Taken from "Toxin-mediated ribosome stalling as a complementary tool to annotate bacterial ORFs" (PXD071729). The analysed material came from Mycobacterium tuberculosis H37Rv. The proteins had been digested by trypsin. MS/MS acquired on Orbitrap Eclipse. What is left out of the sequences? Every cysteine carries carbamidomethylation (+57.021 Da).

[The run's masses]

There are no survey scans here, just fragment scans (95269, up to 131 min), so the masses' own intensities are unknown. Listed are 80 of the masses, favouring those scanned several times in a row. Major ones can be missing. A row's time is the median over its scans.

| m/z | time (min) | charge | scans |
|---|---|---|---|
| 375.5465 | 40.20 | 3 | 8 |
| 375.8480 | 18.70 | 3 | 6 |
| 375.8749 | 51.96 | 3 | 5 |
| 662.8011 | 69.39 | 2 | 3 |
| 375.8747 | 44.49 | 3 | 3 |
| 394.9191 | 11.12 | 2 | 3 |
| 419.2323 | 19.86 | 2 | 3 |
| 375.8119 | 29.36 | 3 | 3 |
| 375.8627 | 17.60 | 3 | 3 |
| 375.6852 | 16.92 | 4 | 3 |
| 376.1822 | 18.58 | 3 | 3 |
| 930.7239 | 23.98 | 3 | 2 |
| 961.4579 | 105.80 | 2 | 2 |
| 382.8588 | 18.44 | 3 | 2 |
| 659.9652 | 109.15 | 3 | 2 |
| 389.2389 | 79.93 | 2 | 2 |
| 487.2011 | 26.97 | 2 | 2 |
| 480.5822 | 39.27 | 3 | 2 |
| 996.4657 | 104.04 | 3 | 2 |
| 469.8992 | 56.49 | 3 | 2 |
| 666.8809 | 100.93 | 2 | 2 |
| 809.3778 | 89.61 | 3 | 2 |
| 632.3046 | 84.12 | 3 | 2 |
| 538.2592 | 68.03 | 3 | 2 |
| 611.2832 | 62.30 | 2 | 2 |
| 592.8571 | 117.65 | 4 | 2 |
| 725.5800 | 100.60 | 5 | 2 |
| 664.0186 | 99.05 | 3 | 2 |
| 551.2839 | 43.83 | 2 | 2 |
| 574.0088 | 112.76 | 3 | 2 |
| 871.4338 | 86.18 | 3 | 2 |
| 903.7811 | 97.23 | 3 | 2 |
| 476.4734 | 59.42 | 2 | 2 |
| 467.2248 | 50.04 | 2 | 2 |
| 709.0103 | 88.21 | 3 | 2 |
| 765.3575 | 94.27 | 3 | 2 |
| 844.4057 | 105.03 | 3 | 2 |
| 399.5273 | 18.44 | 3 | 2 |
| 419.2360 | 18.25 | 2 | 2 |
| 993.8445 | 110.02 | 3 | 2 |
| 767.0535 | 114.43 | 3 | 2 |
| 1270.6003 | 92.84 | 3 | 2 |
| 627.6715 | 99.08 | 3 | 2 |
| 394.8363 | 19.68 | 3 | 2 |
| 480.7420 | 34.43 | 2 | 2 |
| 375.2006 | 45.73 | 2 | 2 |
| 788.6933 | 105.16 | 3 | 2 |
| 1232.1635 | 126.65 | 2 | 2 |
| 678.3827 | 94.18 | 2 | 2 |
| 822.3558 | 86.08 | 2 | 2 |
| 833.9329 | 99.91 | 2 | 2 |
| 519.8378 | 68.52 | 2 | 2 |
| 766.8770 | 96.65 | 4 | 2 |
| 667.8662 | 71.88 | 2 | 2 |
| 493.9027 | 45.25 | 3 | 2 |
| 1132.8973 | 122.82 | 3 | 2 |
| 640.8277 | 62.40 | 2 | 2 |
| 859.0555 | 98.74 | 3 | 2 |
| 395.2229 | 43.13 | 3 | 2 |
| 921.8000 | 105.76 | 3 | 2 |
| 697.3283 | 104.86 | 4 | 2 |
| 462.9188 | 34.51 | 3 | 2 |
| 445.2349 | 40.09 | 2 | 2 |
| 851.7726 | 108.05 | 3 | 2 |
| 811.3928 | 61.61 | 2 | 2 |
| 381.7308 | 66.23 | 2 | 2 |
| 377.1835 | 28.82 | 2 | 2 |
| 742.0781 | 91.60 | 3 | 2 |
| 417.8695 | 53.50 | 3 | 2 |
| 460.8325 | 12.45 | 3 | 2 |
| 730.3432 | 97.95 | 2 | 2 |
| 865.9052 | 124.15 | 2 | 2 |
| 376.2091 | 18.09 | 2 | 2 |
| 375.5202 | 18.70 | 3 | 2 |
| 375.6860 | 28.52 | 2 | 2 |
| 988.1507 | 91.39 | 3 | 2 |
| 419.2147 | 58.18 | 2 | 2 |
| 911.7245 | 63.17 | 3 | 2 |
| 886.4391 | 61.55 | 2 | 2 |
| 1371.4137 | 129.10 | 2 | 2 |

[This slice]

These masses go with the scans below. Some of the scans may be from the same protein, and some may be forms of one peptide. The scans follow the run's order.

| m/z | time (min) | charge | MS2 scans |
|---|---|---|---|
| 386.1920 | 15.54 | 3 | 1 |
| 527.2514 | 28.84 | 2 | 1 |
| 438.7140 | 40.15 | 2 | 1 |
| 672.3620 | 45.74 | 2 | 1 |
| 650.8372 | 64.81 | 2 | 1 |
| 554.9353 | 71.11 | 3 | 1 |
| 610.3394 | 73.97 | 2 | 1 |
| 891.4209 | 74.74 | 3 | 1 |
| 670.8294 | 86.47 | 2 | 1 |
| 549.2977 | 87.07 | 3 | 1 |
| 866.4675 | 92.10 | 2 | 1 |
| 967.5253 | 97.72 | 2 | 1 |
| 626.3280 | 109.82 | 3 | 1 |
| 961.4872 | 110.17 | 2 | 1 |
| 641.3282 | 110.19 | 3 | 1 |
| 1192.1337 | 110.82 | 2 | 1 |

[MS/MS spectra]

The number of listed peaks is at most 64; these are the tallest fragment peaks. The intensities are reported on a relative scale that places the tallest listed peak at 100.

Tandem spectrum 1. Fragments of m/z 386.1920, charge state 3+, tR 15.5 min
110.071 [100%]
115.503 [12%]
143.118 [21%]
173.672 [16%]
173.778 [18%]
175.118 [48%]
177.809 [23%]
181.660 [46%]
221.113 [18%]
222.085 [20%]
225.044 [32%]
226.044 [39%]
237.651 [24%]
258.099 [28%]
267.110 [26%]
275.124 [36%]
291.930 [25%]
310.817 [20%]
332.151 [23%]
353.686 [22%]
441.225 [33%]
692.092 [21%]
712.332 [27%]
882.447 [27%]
First choice: HHGLAAEHER
Match probability: 99%
Assigned peaks:
110.071	immonium H
175.118	y1
221.113	y3++
267.110	int EH
275.124	b2
332.151	b3
441.225	y3
712.332	y6
882.447	y8

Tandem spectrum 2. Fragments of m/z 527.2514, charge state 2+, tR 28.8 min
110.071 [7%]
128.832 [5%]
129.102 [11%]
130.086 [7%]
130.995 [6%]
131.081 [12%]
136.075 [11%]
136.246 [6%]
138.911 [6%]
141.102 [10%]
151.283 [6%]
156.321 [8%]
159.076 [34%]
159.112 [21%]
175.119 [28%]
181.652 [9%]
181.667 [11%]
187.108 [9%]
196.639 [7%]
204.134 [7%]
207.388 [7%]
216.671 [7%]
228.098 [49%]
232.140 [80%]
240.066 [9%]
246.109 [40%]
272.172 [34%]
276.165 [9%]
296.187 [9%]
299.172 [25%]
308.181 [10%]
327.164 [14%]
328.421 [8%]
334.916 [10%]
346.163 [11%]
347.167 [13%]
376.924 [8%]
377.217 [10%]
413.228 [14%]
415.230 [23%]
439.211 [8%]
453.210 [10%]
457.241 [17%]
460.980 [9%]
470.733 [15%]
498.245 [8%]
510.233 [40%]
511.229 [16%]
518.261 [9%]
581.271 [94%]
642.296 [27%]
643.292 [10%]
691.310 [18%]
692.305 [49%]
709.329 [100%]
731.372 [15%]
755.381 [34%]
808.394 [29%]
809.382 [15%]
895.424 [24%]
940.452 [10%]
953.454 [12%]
First choice: TGSVQAYDGR
Match probability: 99%
Assigned peaks:
131.081	a2
136.075	immonium Y
159.076	b2
159.112	int SV-CO
175.119	y1
187.108	int SV
228.098	b3-H2O
232.140	y2
246.109	b3
327.164	b4-H2O
346.163	y6-H2O++
347.167	y3
439.211	y8-H2O++
510.233	y4
581.271	y5
691.310	y6-H2O
692.305	y6-NH3
709.329	y6
808.394	y7
895.424	y8
Apparently also in the isolation window: LGQLNDHTR/2 at m/z 527.28, with y2 276.165, b3 299.172, y3 413.228, y5 642.296, y6 755.381

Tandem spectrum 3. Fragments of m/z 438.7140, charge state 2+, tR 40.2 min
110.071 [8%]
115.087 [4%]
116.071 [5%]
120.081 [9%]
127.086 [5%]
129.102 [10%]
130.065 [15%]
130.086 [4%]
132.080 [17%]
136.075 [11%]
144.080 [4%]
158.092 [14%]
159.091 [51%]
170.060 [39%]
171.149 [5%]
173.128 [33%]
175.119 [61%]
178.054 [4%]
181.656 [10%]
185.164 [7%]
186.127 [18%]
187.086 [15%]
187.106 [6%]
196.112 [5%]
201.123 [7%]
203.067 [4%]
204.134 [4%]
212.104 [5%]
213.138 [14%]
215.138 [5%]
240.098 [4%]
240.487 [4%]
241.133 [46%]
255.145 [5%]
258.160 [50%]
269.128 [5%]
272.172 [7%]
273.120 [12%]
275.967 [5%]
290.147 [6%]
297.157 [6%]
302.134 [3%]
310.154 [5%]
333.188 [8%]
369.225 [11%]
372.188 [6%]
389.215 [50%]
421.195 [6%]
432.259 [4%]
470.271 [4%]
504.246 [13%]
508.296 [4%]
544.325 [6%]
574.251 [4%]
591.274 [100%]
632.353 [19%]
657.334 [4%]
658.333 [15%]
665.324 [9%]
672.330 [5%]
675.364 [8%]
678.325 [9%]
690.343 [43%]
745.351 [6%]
First choice: WVSDVDR
Match probability: 99%
Assigned peaks:
158.092	y1-NH3
159.091	immonium W
175.119	y1
187.106	int VS
203.067	int SD
258.160	a2
273.120	y2-NH3
290.147	y2
302.134	int VSD
372.188	y3-NH3
389.215	y3
504.246	y4
574.251	y5-NH3
591.274	y5
672.330	y6-H2O
690.343	y6

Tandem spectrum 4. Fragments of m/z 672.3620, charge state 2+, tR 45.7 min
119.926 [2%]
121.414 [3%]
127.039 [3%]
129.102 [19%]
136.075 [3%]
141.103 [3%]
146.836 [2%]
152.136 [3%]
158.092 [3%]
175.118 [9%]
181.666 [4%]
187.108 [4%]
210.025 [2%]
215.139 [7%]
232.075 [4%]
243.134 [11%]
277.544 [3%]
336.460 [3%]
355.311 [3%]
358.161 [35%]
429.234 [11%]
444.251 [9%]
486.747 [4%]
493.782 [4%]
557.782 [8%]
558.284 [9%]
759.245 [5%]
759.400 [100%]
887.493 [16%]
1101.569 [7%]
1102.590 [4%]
First choice: LEDVKPLSSAER
Match probability: 90%
Assigned peaks:
158.092	y1-NH3
175.118	y1
215.139	a2
243.134	b2
358.161	b3
444.251	y8++
493.782	y9++
759.400	y7
887.493	y8

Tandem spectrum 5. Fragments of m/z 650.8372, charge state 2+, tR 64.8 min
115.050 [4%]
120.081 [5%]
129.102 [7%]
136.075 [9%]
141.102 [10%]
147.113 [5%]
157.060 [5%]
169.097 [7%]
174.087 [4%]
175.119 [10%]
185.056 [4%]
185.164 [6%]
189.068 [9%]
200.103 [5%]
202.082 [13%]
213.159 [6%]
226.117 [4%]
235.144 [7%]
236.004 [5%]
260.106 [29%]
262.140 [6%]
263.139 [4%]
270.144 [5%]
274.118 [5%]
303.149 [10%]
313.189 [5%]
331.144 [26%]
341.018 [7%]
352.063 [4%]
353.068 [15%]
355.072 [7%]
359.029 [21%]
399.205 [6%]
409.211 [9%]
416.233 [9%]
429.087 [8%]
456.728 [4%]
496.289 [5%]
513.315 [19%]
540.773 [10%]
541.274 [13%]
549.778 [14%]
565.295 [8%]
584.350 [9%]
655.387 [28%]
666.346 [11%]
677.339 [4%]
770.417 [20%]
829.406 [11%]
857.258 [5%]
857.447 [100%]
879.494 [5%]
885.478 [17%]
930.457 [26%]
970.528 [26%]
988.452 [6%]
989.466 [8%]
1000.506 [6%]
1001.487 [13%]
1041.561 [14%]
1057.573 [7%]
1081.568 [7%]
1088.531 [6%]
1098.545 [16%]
First choice: MGAAISDAAPQLR
Match probability: 99%
Assigned peaks:
141.102	int AP-CO
169.097	int AP
175.119	y1
189.068	b2
200.103	int GAA
226.117	int PQ
260.106	b3
303.149	a4
331.144	b4
496.289	y4-NH3
513.315	y4
584.350	y5
655.387	y6
770.417	y7
857.447	y8
970.528	y9
1041.561	y10
Apparently also in the isolation window: SNPATYTGVFDK/2 at m/z 650.32, with y1 147.113, b2 202.082, y2 262.140, y3 409.211, y5 565.295, y6 666.346, y7 829.406, y8 930.457, y9 1001.487, y10 1098.545

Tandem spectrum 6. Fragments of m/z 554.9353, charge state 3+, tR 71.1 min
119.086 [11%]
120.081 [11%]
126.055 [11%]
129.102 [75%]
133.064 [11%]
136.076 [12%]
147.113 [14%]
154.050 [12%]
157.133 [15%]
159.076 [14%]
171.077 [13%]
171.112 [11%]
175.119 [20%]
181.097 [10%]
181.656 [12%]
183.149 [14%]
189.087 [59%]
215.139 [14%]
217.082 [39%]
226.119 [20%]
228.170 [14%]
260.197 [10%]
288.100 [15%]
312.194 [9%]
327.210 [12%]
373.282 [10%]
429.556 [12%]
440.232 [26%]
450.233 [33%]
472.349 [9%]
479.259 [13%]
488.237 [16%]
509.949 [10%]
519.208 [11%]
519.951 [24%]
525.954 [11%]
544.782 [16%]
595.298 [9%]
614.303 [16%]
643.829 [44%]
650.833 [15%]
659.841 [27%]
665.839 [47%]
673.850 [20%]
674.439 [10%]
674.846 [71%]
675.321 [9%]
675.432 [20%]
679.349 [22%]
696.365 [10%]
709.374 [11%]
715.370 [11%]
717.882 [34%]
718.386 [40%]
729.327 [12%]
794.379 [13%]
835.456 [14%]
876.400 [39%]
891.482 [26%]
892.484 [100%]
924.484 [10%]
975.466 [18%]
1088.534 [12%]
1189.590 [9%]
First choice: SSMAPTLVFDHSSAGR
Match probability: 99%
Assigned peaks:
120.081	immonium F
175.119	y1
288.100	b3-H2O
488.237	y9++
544.782	y10++
595.298	y11++
614.303	y6
643.829	y12++
679.349	y13++
729.327	y7
876.400	y8
975.466	y9
1088.534	y10
1189.590	y11

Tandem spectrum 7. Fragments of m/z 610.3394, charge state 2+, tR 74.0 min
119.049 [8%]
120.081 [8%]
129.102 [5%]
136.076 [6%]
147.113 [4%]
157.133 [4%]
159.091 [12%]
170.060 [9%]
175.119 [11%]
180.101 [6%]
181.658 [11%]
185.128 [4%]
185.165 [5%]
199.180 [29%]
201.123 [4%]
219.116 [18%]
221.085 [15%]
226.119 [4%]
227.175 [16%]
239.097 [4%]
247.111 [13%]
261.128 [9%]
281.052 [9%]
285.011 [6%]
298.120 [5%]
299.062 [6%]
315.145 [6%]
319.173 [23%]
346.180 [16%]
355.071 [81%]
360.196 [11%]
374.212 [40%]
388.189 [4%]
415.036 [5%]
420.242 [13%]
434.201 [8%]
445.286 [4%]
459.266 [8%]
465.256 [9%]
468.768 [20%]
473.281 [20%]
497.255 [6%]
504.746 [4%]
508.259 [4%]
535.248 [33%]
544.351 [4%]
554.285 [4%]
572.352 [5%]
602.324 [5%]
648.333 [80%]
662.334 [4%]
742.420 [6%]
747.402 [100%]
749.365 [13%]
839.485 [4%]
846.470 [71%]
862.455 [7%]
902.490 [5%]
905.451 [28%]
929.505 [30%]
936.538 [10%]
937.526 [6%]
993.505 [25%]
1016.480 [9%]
First choice: LLM(+15.99)VVITDSGR
Match probability: 99%
Assigned peaks:
175.119	y1
199.180	a2
219.116	int M(+15.99)V-CO
227.175	b2
247.111	int M(+15.99)V
261.128	int LM(+15.99)
319.173	y3
346.180	int M(+15.99)VV
360.196	int LM(+15.99)V
374.212	b3
434.201	y4
445.286	a4
459.266	int LM(+15.99)VV
465.256	y9-CH4SO++
473.281	b4
497.255	y9++
535.248	y5
544.351	a5
572.352	b5
648.333	y6
747.402	y7
846.470	y8
929.505	y9-CH4SO
993.505	y9

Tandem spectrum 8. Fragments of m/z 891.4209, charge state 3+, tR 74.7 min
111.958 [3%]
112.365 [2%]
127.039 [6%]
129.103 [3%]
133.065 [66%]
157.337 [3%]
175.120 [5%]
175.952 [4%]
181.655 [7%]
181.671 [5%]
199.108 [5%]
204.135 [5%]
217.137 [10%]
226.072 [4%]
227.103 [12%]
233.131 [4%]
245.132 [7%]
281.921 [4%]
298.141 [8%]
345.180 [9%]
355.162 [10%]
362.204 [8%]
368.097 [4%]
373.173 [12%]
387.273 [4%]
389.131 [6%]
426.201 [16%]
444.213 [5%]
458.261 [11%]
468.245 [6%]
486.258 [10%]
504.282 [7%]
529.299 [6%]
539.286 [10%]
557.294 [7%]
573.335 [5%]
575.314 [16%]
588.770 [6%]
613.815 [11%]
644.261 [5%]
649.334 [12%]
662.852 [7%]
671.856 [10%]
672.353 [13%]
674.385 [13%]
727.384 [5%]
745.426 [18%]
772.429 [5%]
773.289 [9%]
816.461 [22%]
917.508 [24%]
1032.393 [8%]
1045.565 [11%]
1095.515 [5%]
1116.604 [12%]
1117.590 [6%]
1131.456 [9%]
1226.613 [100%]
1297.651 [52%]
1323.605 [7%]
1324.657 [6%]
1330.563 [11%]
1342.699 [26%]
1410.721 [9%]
First choice: ADDSPTGEMQVAQPEAQTAAVATVER
Match probability: 99%
Assigned peaks:
175.120	y1
298.141	int PEA
355.162	int QPE
389.131	b4
426.201	int AQPE
504.282	y4
575.314	y5
644.261	b7
662.852	y13-H2O++
671.856	y13++
672.353	y13++ isotope
674.385	y6
745.426	y7
773.289	b8
816.461	y8
917.508	y9
1032.393	b10
1045.565	y10
1116.604	y11
1131.456	b11
1330.563	b13
1342.699	y13

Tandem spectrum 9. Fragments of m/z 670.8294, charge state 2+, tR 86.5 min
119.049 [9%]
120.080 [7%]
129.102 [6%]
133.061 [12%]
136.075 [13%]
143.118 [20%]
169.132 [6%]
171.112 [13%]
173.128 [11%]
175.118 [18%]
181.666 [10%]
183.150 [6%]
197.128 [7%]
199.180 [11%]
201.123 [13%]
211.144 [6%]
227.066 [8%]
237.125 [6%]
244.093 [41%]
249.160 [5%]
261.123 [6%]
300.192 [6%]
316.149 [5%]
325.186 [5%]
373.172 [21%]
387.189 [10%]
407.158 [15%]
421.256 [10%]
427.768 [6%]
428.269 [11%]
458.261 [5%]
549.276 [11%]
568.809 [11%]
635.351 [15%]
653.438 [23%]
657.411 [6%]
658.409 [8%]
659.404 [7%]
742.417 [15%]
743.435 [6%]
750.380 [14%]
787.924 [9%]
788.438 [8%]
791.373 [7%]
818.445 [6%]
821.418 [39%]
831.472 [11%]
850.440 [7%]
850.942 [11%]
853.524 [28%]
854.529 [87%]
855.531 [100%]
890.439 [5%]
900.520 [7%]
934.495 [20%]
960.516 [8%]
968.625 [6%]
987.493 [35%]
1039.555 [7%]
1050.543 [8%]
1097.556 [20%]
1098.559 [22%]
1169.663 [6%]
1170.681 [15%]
First choice: DQYIADVDFVR
Match probability: 99%
Assigned peaks:
120.080	immonium F
136.075	immonium Y
175.118	y1
227.066	b2-NH3
244.093	b2
407.158	b3
421.256	y3
549.276	y9++
635.351	y5
750.380	y6
821.418	y7
934.495	y8
1097.556	y9
1098.559	y9 isotope

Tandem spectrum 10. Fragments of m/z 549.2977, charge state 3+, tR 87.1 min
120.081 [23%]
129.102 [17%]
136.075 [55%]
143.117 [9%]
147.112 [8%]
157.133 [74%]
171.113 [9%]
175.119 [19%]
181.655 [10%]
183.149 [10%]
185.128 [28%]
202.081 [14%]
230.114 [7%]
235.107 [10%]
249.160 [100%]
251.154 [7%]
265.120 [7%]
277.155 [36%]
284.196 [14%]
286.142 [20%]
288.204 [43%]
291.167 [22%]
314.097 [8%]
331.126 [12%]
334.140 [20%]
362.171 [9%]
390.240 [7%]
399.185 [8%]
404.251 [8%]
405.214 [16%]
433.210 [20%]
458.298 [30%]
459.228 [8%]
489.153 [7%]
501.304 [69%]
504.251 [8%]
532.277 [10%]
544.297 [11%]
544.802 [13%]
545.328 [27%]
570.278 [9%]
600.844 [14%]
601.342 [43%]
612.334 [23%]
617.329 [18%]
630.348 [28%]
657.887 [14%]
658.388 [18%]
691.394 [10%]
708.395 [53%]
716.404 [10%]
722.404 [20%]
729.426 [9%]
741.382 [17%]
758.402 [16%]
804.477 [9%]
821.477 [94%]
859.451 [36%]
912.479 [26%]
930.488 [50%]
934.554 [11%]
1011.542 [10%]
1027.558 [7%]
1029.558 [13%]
First choice: AIVADFVATQEPIGSK
Match probability: 99%
Assigned peaks:
120.081	immonium F
129.102	y1-H2O
147.112	y1
157.133	a2
185.128	b2
251.154	y5++
284.196	b3
286.142	int VAD
291.167	y3
334.140	int ADF
362.171	int DFV
404.251	y4
433.210	int VADF
501.304	y5
612.334	y6-H2O
617.329	b6
630.348	y6
716.404	b7
741.382	y7-NH3
758.402	y7
859.451	y8
912.479	y9-H2O
930.488	y9
1011.542	y10-H2O
1029.558	y10
Apparently also in the isolation window: YLLYSPLTK/2 at m/z 549.32, with b2 277.155, b3 390.240, y4 458.298, y5 545.328, y6 708.395, y7 821.477, y8 934.554

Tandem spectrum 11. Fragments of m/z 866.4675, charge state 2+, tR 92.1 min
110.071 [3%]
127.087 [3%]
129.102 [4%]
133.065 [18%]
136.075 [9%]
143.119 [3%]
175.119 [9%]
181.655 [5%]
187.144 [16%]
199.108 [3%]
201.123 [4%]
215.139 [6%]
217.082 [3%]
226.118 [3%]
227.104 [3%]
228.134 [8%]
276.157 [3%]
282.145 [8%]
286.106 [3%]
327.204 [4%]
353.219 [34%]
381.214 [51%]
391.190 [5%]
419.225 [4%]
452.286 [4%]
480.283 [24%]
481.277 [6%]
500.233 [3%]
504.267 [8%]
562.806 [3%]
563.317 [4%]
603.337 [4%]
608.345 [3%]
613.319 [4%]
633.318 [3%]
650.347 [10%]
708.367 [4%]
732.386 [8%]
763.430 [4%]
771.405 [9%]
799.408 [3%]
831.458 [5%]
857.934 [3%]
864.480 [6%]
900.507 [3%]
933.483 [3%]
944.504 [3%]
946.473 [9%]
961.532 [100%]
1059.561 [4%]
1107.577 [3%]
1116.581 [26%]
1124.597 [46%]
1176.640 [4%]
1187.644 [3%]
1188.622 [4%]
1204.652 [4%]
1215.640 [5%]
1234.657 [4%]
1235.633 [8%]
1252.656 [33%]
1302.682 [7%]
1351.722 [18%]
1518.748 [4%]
First choice: (-17.03)-QVAVVQYPTLSTSTVR
Match probability: 99%
Assigned peaks:
136.075	immonium Y
175.119	y1
199.108	int PT
201.123	int LS
228.134	int VQ
282.145	b3
327.204	int VVQ
353.219	a4
381.214	b4
452.286	a5
480.283	b5
562.806	y10++
563.317	y5
608.345	b6
633.318	y6-NH3
650.347	y6
763.430	y7
771.405	b7
864.480	y8
944.504	y9-NH3
961.532	y9
1107.577	y10-NH3
1124.597	y10
1235.633	y11-NH3
1252.656	y11
1351.722	y12
Apparently also in the isolation window: TLSESVGLDVEVIDEK/2 at m/z 866.95, with b2 215.139, y2 276.157, y4 504.267, y5 603.337, y8 946.473, y9 1059.561, y10 1116.581, y12 1302.682, y14 1518.748

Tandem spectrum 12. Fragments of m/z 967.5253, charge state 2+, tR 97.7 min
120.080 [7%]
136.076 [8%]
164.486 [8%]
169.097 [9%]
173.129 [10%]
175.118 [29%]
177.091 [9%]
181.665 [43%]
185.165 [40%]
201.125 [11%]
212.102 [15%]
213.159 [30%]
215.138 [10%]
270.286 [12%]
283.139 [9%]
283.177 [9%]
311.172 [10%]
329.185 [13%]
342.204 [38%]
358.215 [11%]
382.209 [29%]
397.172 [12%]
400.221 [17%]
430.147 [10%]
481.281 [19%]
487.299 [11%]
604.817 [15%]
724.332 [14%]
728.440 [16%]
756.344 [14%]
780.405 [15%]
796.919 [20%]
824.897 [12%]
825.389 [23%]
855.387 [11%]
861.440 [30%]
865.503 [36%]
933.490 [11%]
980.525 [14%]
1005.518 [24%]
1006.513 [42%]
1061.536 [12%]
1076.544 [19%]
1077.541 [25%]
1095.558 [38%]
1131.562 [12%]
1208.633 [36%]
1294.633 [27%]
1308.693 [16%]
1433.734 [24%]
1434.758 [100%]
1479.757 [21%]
First choice: IVELGDVIDDHQLAQLR
Match probability: 99%
Assigned peaks:
175.118	y1
185.165	a2
213.159	b2
342.204	b3
487.299	y4
604.817	y10++
728.440	y6
796.919	y14++
861.440	y15++
865.503	y7
980.525	y8
1077.541	y9-H2O
1095.558	y9
1208.633	y10
1479.757	y13

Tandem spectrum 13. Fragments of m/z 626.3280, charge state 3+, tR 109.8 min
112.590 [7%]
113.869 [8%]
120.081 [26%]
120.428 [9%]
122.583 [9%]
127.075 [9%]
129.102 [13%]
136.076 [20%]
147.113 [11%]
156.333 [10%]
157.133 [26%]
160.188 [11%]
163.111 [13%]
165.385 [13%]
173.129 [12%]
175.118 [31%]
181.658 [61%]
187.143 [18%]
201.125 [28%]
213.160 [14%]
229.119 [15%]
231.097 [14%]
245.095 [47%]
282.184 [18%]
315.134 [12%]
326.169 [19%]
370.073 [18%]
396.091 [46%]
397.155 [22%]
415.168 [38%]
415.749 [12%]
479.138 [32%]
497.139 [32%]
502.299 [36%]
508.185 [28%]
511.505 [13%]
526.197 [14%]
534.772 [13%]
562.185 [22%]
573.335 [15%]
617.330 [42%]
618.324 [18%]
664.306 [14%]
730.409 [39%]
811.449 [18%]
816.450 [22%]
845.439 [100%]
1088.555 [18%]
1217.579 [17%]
First choice: AIQSFLESGVDLDDVLR
Match probability: 90%
Assigned peaks:
120.081	immonium F
157.133	a2
175.118	y1
502.299	y4
617.330	y5
730.409	y6
845.439	y7
1088.555	y10

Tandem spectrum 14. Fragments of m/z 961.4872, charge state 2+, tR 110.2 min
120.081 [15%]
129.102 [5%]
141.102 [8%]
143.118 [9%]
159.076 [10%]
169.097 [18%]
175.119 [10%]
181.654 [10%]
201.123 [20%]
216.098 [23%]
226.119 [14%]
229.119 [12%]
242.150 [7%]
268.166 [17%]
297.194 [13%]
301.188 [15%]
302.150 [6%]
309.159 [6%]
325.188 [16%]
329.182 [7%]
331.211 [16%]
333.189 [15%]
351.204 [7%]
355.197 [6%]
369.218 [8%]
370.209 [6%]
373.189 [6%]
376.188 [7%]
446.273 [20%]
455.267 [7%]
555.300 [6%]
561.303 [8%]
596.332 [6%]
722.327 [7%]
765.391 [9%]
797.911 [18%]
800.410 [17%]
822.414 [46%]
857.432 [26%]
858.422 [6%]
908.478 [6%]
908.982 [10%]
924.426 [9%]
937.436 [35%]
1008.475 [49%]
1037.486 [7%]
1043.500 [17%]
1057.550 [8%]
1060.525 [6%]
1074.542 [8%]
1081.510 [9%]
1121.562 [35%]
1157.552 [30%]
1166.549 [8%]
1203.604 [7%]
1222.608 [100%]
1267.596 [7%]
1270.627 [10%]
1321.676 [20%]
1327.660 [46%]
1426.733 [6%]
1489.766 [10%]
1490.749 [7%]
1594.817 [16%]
First choice: DLFGPAVTLADGGFDISAR
Match probability: 99%
Assigned peaks:
120.081	immonium F
141.102	int PA-CO
159.076	int SA
169.097	int PA
175.119	y1
201.123	a2
226.119	int GPA
229.119	b2
268.166	int PAV
302.150	int FGP
325.188	int GPAV
333.189	y3
373.189	int FGPA
376.188	b3
446.273	y4
561.303	y5
765.391	y7
822.414	y8
937.436	y9
1008.475	y10
1121.562	y11
1222.608	y12
1321.676	y13
1489.766	y15

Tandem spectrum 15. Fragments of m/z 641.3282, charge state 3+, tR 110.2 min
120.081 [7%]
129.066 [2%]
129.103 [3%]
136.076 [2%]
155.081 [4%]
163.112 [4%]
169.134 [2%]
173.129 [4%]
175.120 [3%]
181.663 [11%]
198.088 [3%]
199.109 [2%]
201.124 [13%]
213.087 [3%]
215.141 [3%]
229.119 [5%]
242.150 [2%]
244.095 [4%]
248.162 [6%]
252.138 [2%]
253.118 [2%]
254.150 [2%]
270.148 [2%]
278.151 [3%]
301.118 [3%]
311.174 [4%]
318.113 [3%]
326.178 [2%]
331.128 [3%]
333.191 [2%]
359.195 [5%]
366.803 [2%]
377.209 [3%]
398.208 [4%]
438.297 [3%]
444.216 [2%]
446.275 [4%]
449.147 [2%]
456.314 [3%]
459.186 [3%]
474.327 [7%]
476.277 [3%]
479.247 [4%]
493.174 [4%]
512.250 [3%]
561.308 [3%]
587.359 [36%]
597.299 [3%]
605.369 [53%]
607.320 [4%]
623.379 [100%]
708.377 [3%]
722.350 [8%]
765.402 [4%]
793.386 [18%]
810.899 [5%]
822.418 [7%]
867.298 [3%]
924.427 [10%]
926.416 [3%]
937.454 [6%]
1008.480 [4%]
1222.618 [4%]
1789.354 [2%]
The same neutral mass as scan 14, in a different charge state and at about the same time. Shared peaks include scan 14's y3, y4, y5, y7, y8, y9, y10 and y12.
First choice: DLFGPAVTLADGGFDISAR
Match probability: 99%
Assigned peaks:
120.081	immonium F
175.120	y1
201.124	a2
229.119	b2
333.191	y3
446.275	y4
512.250	b5-H2O
561.308	y5
708.377	y6
765.402	y7
822.418	y8
937.454	y9
1008.480	y10
1222.618	y12

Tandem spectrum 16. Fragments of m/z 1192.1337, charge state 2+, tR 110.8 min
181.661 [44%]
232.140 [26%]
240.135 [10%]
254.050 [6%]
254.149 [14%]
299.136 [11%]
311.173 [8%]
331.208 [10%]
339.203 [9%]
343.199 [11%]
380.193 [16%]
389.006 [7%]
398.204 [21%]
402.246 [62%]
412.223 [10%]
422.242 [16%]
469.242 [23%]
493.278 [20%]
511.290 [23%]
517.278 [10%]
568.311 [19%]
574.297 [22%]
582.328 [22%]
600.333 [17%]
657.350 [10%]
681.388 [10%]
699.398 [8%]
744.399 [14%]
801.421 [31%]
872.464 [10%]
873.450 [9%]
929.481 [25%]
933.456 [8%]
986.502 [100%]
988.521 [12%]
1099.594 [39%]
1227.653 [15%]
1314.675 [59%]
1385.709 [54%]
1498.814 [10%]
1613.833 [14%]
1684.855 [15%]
First choice: LSAASVAVADLASQLGGAGGLGDAVGR
Match probability: 99%
Assigned peaks:
232.140	y2
254.149	b3-H2O
331.208	y3
343.199	b4
402.246	y4
412.223	b5-H2O
511.290	b6-H2O
517.278	y5
574.297	y6
582.328	b7-H2O
600.333	b7
681.388	b8-H2O
699.398	b8
744.399	y8
801.421	y9
872.464	y10
929.481	y11
986.502	y12
1099.594	y13
1227.653	y14
1314.675	y15
1385.709	y16
1498.814	y17
1613.833	y18
1684.855	y19

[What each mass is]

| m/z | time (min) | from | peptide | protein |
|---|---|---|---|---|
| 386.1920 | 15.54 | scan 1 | HHGLAAEHER | Probable conserved transmembrane protein (P95017) |
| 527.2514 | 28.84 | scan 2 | TGSVQAYDGR | ggtB |
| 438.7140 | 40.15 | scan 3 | WVSDVDR | ggtB |
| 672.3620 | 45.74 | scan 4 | LEDVKPLSSAER | hrcA |
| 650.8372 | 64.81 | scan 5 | MGAAISDAAPQLR | ggtB |
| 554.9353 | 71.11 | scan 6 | SSMAPTLVFDHSSAGR | ggtB |
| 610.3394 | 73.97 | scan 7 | LLM(+15.99)VVITDSGR | hrcA |
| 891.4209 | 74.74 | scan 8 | ADDSPTGEMQVAQPEAQTAAVATVER | Probable conserved transmembrane protein (P95017) |
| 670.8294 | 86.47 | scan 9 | DQYIADVDFVR | ggtB |
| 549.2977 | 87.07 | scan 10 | AIVADFVATQEPIGSK | hrcA |
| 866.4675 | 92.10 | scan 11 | (-17.03)-QVAVVQYPTLSTSTVR | hrcA |
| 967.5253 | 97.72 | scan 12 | IVELGDVIDDHQLAQLR | hrcA |
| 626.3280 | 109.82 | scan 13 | AIQSFLESGVDLDDVLR | hrcA |
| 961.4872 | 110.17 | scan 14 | DLFGPAVTLADGGFDISAR | ggtB |
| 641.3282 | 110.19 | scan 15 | DLFGPAVTLADGGFDISAR | ggtB |
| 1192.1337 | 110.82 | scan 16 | LSAASVAVADLASQLGGAGGLGDAVGR | hrcA |

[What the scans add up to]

- Scans 1 and 8: 2 peptides of Probable conserved transmembrane protein (Rv2536, P95017). These scans cover residues 147-156 and 168-193 of its 230 residues.
- Scans 2, 3, 5, 6, 9, 14 and 15: 6 peptides of Probable gamma-glutamyltranspeptidase GgtB (Gamma-glutamyltransferase) (Glutamyl transpeptidase) (ggtB, P71750). These scans cover residues 137-146, 160-166, 203-234, 385-395 and 511-526 of its 643 residues.
- Scans 4, 7, 10, 11, 12, 13 and 16: 7 peptides of Heat-inducible transcription repressor HrcA (hrcA, P9WMK3). These scans cover residues 14-29, 80-91, 93-109, 121-136, 148-158, 163-179 and 191-217 of its 343 residues.